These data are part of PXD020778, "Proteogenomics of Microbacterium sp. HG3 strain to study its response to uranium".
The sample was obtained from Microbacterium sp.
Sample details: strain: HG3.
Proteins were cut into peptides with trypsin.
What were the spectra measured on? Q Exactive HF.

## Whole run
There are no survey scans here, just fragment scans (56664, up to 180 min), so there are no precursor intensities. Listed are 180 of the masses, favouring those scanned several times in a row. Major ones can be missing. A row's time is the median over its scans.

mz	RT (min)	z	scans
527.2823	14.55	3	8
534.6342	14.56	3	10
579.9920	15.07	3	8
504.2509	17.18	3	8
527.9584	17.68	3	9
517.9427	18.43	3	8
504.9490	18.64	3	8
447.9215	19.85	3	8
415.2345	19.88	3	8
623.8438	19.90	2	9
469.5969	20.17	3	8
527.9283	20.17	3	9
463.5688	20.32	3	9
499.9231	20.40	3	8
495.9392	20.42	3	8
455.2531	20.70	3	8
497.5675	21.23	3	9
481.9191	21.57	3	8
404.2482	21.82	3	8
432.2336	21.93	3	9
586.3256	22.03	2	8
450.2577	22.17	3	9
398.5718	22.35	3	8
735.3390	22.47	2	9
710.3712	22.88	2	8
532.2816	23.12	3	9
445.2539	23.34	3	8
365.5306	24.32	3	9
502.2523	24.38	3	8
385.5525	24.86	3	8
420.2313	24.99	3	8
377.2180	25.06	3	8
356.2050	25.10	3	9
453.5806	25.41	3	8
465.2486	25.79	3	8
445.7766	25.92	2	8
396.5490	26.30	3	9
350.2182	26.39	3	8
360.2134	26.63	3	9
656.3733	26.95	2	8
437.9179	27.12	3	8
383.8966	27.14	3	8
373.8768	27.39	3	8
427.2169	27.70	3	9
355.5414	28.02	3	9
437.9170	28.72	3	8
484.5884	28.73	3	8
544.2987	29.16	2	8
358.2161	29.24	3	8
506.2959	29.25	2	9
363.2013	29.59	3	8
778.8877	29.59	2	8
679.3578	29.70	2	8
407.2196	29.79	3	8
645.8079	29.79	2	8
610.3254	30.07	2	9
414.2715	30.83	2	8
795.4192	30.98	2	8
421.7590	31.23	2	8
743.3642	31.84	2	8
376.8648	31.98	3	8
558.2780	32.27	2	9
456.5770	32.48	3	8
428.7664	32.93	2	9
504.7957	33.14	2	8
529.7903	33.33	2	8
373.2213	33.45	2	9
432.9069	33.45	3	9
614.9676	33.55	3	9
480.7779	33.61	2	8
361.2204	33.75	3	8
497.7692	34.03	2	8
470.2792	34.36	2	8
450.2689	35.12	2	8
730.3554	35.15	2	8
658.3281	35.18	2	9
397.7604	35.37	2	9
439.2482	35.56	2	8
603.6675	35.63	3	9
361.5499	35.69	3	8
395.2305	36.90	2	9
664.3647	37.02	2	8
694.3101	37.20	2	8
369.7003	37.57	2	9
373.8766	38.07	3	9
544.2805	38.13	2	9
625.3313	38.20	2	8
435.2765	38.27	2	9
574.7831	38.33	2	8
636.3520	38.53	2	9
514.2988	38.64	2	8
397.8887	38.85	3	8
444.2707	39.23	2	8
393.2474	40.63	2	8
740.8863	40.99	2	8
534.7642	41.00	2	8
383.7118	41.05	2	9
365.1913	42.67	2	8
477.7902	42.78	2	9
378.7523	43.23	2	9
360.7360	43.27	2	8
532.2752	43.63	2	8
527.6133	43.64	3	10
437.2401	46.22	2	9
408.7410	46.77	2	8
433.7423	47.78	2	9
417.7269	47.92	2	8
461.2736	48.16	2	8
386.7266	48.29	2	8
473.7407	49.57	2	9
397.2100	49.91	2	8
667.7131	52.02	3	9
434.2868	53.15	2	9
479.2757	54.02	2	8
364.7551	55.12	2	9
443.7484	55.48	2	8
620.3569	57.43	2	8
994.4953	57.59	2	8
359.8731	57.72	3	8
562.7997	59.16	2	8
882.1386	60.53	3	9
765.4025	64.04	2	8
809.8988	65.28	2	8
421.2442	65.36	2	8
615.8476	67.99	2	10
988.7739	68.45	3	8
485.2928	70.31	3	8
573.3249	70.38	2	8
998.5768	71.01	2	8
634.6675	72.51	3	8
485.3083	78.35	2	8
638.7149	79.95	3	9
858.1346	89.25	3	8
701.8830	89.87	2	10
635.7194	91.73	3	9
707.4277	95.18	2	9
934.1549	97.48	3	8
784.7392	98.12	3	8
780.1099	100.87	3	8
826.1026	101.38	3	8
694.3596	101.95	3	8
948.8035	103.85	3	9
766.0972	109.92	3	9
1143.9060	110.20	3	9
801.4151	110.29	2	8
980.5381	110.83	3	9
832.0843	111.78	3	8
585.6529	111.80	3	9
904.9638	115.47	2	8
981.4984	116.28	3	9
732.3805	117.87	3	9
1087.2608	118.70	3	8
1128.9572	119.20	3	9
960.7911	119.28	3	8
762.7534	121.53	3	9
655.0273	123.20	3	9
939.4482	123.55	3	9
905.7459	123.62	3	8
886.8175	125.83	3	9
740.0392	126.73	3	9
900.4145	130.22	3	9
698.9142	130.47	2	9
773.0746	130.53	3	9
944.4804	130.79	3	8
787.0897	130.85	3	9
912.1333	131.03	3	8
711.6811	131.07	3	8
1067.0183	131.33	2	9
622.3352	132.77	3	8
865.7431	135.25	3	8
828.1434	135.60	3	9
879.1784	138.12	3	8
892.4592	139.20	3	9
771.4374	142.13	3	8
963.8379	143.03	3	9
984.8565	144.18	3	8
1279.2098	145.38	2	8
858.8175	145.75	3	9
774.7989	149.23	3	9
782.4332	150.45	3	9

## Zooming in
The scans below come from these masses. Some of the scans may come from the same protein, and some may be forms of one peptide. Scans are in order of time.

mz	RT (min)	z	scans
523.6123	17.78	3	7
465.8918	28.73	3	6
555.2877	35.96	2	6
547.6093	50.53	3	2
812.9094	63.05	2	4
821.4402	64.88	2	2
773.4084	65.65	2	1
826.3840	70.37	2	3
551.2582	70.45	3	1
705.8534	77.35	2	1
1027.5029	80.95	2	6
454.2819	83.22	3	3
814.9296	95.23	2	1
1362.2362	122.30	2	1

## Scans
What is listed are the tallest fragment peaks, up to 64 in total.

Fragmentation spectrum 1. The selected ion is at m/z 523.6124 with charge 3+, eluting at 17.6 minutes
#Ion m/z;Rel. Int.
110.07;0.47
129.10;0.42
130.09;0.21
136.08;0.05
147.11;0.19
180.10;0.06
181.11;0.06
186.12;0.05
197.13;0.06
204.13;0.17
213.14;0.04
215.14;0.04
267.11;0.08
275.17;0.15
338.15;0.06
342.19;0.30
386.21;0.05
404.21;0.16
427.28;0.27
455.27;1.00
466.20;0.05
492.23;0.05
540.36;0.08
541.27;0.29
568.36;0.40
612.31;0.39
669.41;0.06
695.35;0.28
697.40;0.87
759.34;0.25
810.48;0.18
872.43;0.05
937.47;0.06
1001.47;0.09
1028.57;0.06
Explained peaks: y1 (147.11) | y2 (204.13) | y3 (275.17) | y4 (404.21) | y5 (541.27) | y6 (612.31) | y7 (759.34) | y8 (872.43) | y9 (1001.47) | b3 (342.19) | b4 (455.27) | b5 (568.36) | b6 (697.40) | b7 (810.48) | y1-H2O (129.10) | y1-NH3 (130.09) | y2-H2O (186.12) | y4-H2O (386.21) | y7-CH4SO (695.35) | y9-CH4SO (937.47) | a4 (427.28) | a5 (540.36) | a6 (669.41) | int HE (267.11) | int AHE (338.15) | immonium H (110.07)
Possible peptides:
1. RGQLIEIM(+15.99)AHEAGK (confidence 99%)

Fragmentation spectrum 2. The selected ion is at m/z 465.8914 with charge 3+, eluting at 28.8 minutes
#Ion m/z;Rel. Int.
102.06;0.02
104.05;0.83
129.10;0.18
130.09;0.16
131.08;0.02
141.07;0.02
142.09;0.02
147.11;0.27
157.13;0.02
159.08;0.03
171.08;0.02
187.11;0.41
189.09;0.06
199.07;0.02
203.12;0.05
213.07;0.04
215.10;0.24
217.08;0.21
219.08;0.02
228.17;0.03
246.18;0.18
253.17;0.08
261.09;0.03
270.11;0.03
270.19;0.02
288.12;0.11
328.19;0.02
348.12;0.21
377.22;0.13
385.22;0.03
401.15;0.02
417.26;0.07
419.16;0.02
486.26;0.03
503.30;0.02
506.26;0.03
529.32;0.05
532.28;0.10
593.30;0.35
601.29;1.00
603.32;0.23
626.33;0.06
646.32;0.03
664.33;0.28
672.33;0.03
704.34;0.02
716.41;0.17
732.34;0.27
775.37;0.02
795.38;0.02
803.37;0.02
Explained peaks: y1 (147.11) | y2 (246.18) | y3 (377.22) | y4 (506.26) | y5 (593.30) | y6 (664.33) | y7 (795.38) | b2 (270.19) | b3 (385.22) | b4 (486.26) | b5 (601.29) | b6 (732.34) | b7 (803.37) | y1-H2O (129.10) | y1-NH3 (130.09) | y2-H2O (228.17) | y6-H2O (646.32) | b2-NH3 (253.17) | a6 (704.34) | int AS-CO (131.08) | int AS-H2O (141.07) | int AS (159.08) | int DT-CO (189.09) | int DT-H2O (199.07) | int DT (217.08) | int EM (261.09) | int ASE-H2O (270.11) | int ASE (288.12) | int TDM (348.12) | int TDMA (419.16) | immonium E (102.06) | immonium M (104.05)
Possible peptides:
1. IRDTDMASEMVK (confidence 99%)
From: Flagellin (F6W70_14100, A0AAD3X1E7, Microbacterium maritypicum)

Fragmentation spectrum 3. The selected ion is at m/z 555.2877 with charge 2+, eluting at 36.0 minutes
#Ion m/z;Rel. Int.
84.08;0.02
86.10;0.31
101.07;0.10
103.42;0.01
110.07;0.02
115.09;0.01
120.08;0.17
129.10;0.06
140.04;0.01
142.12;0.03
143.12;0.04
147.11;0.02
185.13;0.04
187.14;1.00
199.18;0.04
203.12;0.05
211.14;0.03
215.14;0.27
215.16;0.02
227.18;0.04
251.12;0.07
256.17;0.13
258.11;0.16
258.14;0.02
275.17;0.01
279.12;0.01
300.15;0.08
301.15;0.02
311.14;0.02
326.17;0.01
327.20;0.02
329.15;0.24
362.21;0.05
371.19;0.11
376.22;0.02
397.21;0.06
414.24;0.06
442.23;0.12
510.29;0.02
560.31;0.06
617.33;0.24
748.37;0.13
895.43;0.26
Explained peaks: y1 (147.11) | y2 (275.17) | y3 (376.22) | y5 (560.31) | y6 (617.33) | y7 (748.37) | y8 (895.43) | b2 (215.14) | b3 (362.21) | y1-H2O (129.10) | y2-NH3 (258.14) | a2 (187.14) | int FM-CO (251.12) | int FM (279.12) | immonium K-NH3 (84.08) | immonium L/I (86.10) | immonium Q (101.07) | immonium F (120.08)
Possible peptides:
1. TIFMGPSTQK (confidence 99%)

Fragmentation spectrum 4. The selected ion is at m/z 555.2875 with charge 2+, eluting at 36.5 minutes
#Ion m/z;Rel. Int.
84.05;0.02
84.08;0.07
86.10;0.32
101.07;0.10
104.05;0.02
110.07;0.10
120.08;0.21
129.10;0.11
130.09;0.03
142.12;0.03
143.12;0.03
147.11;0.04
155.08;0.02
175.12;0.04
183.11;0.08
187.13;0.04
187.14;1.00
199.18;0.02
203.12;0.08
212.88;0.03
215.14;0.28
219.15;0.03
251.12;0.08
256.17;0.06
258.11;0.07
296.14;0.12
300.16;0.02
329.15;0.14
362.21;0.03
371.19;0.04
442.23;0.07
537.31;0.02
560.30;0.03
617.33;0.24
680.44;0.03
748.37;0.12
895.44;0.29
The same precursor as scan 3 and at about the same time. Shared peaks include that scan's b2, b3, y1, y5, y6, y7 and y8.
Explained peaks: y1 (147.11) | y5 (560.30) | y6 (617.33) | y7 (748.37) | y8 (895.44) | b2 (215.14) | b3 (362.21) | y1-H2O (129.10) | y1-NH3 (130.09) | y6-H2O++ (300.16) | a2 (187.14) | int GP (155.08) | immonium Q-NH3 (84.05) | immonium K-NH3 (84.08) | immonium L/I (86.10) | immonium Q (101.07) | immonium M (104.05) | immonium F (120.08)
Possible peptides:
1. TIFMGPSTQK (confidence 99%)

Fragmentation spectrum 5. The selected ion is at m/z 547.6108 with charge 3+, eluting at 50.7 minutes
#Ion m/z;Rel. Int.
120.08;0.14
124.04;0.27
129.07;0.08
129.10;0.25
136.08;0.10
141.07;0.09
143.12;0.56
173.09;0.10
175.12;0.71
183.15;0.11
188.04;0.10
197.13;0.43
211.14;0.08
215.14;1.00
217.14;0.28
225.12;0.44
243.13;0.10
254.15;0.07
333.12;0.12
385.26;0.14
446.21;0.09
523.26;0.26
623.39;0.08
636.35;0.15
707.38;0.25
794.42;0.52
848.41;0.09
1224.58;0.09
Explained peaks: y1 (175.12) | y4 (523.26) | y5 (636.35) | y6 (707.38) | y7 (794.42) | b3 (333.12) | b4 (446.21) | b2-CH4SO (141.07) | immonium Y (136.08)
Possible peptides:
1. GM(+15.99)QISTNVSALNAYR (confidence 90%)
From: Flagellin (F6W70_14100, A0AAD3X1E7, Microbacterium maritypicum)

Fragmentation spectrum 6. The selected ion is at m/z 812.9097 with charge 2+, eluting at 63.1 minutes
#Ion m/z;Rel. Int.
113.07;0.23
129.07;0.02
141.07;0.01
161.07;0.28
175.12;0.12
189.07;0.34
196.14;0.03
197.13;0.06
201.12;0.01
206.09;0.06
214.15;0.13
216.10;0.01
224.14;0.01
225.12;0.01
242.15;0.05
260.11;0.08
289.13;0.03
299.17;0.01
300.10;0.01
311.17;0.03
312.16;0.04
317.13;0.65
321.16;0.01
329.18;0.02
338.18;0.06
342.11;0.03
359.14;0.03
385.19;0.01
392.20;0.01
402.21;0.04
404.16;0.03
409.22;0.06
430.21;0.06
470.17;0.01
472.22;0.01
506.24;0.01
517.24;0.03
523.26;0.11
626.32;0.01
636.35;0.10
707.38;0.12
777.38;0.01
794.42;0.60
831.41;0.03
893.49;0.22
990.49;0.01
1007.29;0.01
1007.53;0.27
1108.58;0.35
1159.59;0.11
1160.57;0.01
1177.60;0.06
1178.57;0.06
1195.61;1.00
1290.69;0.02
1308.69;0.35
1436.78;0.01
Relative to scan 5, the neutral mass is about 16.01 Da lighter. Shared peaks include scan 5's y1, y4, y5, y6 and y7.
Explained peaks: y1 (175.12) | y2 (338.18) | y3 (409.22) | y4 (523.26) | y5 (636.35) | y6 (707.38) | y7 (794.42) | y8 (893.49) | y9 (1007.53) | y10 (1108.58) | y11 (1195.61) | y12 (1308.69) | b2 (189.07) | b3 (317.13) | b4 (430.21) | b5 (517.24) | b8 (831.41) | y2-NH3 (321.16) | y3-NH3 (392.20) | y4-NH3 (506.24) | y11-H2O (1177.60) | y12-H2O (1290.69) | b3-NH3 (300.10) | a2 (161.07) | a3 (289.13) | int IS (201.12) | int QI-CO (214.15) | int TN (216.10) | int QI (242.15) | int MQ (260.11) | int ALN (299.17) | int QIS-H2O (311.17) | int QIS (329.18)
Possible peptides:
1. GMQISTNVSALNAYR (confidence 99%)
From: Flagellin (F6W70_14100, A0AAD3X1E7, Microbacterium maritypicum)

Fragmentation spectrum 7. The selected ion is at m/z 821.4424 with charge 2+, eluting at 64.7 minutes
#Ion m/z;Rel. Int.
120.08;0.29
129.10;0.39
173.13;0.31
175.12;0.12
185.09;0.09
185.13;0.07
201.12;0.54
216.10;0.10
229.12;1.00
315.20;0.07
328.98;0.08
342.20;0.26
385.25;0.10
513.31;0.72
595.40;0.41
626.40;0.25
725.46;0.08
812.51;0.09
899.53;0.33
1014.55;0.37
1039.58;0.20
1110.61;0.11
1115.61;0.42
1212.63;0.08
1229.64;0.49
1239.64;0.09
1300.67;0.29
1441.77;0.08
Explained peaks: y1 (175.12) | y5 (513.31) | y6 (626.40) | y7 (725.46) | y8 (812.51) | y9 (899.53) | y10 (1014.55) | y11 (1115.61) | y12 (1229.64) | y13 (1300.67) | b2 (229.12) | b3 (342.20) | y12-NH3 (1212.63) | a2 (201.12) | int LA (185.13) | int NT (216.10)
Possible peptides:
1. VELANTDSSVLPAGIR (confidence 99%)
From: ATP-binding protein (MLI01_18300, A0A4Y4B527, Microbacterium maritypicum)

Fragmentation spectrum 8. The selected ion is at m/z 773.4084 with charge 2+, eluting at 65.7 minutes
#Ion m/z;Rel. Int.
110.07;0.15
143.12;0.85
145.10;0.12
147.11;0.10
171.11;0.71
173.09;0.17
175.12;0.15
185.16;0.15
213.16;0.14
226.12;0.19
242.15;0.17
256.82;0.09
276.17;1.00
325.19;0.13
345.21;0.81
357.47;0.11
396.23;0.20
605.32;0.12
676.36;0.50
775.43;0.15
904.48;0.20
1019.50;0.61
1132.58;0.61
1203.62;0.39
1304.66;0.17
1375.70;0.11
Explained peaks: y1 (175.12) | y2 (276.17) | y5 (605.32) | y6 (676.36) | y7 (775.43) | y9 (1019.50) | y10 (1132.58) | y11 (1203.62) | y12 (1304.66) | y13 (1375.70) | b2 (171.11) | b3 (242.15) | b4-H2O (325.19) | b5-H2O (396.23) | a2 (143.12) | int AT-CO (145.10) | int AT (173.09)
Possible peptides:
1. AVATALDEVALTDTR (confidence 99%)

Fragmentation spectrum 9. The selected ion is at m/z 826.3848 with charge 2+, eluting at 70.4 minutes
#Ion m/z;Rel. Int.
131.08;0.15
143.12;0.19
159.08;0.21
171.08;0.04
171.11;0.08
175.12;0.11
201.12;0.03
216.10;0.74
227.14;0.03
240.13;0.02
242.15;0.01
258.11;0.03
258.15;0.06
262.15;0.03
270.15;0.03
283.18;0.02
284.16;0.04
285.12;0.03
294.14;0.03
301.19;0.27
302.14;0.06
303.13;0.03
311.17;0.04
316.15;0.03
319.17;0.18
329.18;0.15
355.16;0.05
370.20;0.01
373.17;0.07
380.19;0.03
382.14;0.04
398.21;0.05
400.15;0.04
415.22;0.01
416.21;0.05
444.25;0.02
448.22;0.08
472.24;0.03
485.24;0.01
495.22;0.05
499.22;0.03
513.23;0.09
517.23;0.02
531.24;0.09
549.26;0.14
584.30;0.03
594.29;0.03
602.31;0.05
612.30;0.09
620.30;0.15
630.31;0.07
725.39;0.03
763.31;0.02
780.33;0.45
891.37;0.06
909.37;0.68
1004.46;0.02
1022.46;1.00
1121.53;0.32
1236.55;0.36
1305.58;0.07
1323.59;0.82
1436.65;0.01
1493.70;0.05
Explained peaks: y1 (175.12) | y2 (262.15) | y3 (319.17) | y4 (448.22) | y5 (549.26) | y6 (620.30) | y7 (780.33) | y8 (909.37) | y9 (1022.46) | y10 (1121.53) | y11 (1236.55) | y12 (1323.59) | y14 (1493.70) | b2 (159.08) | b3 (216.10) | b4 (329.18) | b5 (416.21) | b6 (531.24) | b7 (630.31) | y7-NH3 (763.31) | y8-H2O (891.37) | y12-H2O (1305.58) | b4-H2O (311.17) | b5-H2O (398.21) | b6-H2O (513.23) | b7-H2O (612.30) | b8-H2O (725.39) | a2 (131.08) | a4 (301.19) | a7 (602.31) | int GL-CO (143.12) | int GL (171.11) | int LS (201.12) | int GLS-H2O (240.13) | int AGL (242.15) | int GLS (258.15) | int SDV (302.14) | int LSD (316.15) | int GLSD (373.17) | int LSDV (415.22)
Possible peptides:
1. SAGLSDVLEC(+57.02)ATEGSR (confidence 99%)

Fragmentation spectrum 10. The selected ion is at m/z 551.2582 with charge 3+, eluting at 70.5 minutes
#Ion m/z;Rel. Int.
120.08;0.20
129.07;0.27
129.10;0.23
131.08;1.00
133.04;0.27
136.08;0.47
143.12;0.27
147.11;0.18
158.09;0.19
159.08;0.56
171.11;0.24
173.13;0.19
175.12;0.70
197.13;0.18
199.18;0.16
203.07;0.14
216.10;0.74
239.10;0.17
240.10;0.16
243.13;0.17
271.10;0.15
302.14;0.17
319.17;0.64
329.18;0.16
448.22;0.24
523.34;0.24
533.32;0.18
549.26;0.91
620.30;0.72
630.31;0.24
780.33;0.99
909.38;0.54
Same neutral mass as scan 9, in a different charge state and at about the same time. Shared peaks include that scan's b7, y1, y3, y4, y5, y6, y7 and y8.
Explained peaks: y1 (175.12) | y3 (319.17) | y4 (448.22) | y5 (549.26) | y6 (620.30) | y7 (780.33) | y8 (909.38) | b2 (159.08) | b3 (216.10) | b4 (329.18) | b7 (630.31) | y1-NH3 (158.09) | y6-NH3++ (302.14) | a2 (131.08) | int AG (129.07) | int GL-CO (143.12) | int GL (171.11) | int SD (203.07) | int LE (243.13) | immonium C(cam) (133.04)
Possible peptides:
1. SAGLSDVLEC(+57.02)ATEGSR (confidence 99%)

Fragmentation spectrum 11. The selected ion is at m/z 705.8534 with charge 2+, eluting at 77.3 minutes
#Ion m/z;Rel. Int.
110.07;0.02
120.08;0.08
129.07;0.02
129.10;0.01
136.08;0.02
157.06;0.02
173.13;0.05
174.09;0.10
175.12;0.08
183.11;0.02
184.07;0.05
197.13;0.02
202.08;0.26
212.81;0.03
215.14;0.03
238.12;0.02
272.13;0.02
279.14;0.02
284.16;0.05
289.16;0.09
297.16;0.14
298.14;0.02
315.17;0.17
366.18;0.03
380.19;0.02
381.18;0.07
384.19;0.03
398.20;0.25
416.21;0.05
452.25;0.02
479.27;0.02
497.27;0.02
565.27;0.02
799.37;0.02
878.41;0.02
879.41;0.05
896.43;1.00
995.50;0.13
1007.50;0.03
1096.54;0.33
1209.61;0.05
Explained peaks: y1 (175.12) | y2 (289.16) | y4 (565.27) | y6 (799.37) | y7 (896.43) | y8 (995.50) | y9 (1096.54) | b2 (202.08) | b3 (315.17) | b4 (416.21) | y2-NH3 (272.13) | y7-H2O (878.41) | b2-H2O (184.07) | b3-H2O (297.16) | b3-NH3 (298.14) | b4-H2O (398.20) | b5-H2O (497.27) | a2 (174.09) | int VP (197.13) | int IT (215.14) | int VPS (284.16) | immonium F (120.08)
Possible peptides:
1. NSITVPSFFENR (confidence 99%)
From: Sodium/proline symporter (putP, A0AAJ6ARE2, Microbacterium maritypicum)

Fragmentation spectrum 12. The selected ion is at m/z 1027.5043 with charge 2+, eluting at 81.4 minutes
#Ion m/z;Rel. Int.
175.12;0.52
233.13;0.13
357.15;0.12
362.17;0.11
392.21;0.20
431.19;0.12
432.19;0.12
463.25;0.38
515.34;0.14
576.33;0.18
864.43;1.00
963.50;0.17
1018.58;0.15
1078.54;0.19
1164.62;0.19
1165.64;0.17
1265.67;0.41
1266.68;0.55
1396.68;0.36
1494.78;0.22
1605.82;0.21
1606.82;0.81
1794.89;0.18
Explained peaks: y1 (175.12) | y8 (864.43) | y9 (963.50) | y15 (1605.82) | b3 (362.17) | b4-H2O (431.19) | a2 (233.13)
Possible peptides:
1. YPTSPLGNFNVPSSVSTMR (confidence 90%)

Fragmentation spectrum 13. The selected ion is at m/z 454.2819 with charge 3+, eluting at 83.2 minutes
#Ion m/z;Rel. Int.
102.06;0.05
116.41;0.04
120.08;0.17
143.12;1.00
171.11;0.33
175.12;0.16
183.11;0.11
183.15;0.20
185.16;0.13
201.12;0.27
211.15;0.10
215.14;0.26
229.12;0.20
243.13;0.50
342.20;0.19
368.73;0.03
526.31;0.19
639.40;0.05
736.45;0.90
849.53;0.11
Explained peaks: y1 (175.12) | y4 (526.31) | y5 (639.40) | y6 (736.45) | y6++ (368.73) | y7 (849.53) | b2 (171.11) | a2 (143.12) | int LP-CO (183.15) | int EV-CO (201.12) | int LP (211.15) | int LT (215.14) | int EV (229.12) | int LE (243.13) | int LEV (342.20) | immonium E (102.06)
Possible peptides:
1. GLLEVLPLTHIR (confidence 99%)
From: ATP-binding protein (MLI01_18300, A0A4Y4B527, Microbacterium maritypicum)

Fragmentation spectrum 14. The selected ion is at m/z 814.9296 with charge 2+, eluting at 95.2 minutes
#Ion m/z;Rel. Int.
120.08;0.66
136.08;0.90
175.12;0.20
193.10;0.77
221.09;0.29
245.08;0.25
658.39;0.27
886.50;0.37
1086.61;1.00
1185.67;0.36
Explained peaks: y1 (175.12) | y6 (658.39) | y8 (886.50) | y10 (1086.61) | y11 (1185.67) | int DE (245.08)
Possible peptides:
1. GADEAVSIIDAVDVVR (confidence 90%)
From: DNA 3'-5' helicase (F6W70_05615, A0AAD3X5Q3, Microbacterium maritypicum)

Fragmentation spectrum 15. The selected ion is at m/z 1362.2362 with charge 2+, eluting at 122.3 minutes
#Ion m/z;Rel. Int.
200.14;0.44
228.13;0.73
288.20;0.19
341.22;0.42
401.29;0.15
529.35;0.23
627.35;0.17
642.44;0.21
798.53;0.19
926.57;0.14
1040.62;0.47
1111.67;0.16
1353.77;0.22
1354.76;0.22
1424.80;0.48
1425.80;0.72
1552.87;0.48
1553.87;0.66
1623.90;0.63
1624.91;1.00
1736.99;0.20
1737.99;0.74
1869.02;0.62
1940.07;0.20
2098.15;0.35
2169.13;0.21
Explained peaks: y2 (288.20) | y3 (401.29) | y4 (529.35) | y5 (642.44) | y7 (798.53) | y8 (926.57) | y9 (1040.62) | y10 (1111.67) | y12 (1353.77) | y13 (1424.80) | y14 (1552.87) | y15 (1623.90) | y16 (1736.99) | b2 (228.13) | b3 (341.22) | b6 (627.35) | a2 (200.14) | y12 M+1 (1354.76) | y13 M+1 (1425.80) | y14 M+1 (1553.87) | y15 M+1 (1624.91)
Possible peptides:
1. NILSQAGTAMLAQANQANQGVLQLLR (confidence 99%)
From: Flagellin (F6W70_14100, A0AAD3X1E7, Microbacterium maritypicum)

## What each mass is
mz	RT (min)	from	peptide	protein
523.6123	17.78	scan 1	RGQLIEIM(+15.99)AHEAGK	-
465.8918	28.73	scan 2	IRDTDMASEMVK	Flagellin (A0AAD3X1E7)
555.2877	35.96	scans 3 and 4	TIFMGPSTQK	-
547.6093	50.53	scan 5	GM(+15.99)QISTNVSALNAYR	Flagellin (A0AAD3X1E7)
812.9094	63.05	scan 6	GMQISTNVSALNAYR	Flagellin (A0AAD3X1E7)
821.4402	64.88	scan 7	VELANTDSSVLPAGIR	ATP-binding protein (A0A4Y4B527)
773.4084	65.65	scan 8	AVATALDEVALTDTR	-
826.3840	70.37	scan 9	SAGLSDVLEC(+57.02)ATEGSR	-
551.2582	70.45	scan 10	SAGLSDVLEC(+57.02)ATEGSR	-
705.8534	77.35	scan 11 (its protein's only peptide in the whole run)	NSITVPSFFENR	putP (rests on one peptide)
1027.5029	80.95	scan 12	YPTSPLGNFNVPSSVSTMR	-
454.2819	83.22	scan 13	GLLEVLPLTHIR	ATP-binding protein (A0A4Y4B527)
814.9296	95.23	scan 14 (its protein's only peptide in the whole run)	GADEAVSIIDAVDVVR	DNA 3'-5' helicase (A0AAD3X5Q3) (rests on one peptide)
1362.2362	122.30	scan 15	NILSQAGTAMLAQANQANQGVLQLLR	Flagellin (A0AAD3X1E7)

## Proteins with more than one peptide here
- Scans 2, 5, 6 and 15: 3 peptides of Flagellin (F6W70_14100, A0AAD3X1E7, Microbacterium maritypicum). These scans cover residues 2-16, 235-246 and 251-276 of its 276 residues.
- Scans 7 and 13: 2 peptides of ATP-binding protein (MLI01_18300, A0A4Y4B527, Microbacterium maritypicum). These scans cover residues 112-127 and 354-365 of its 460 residues.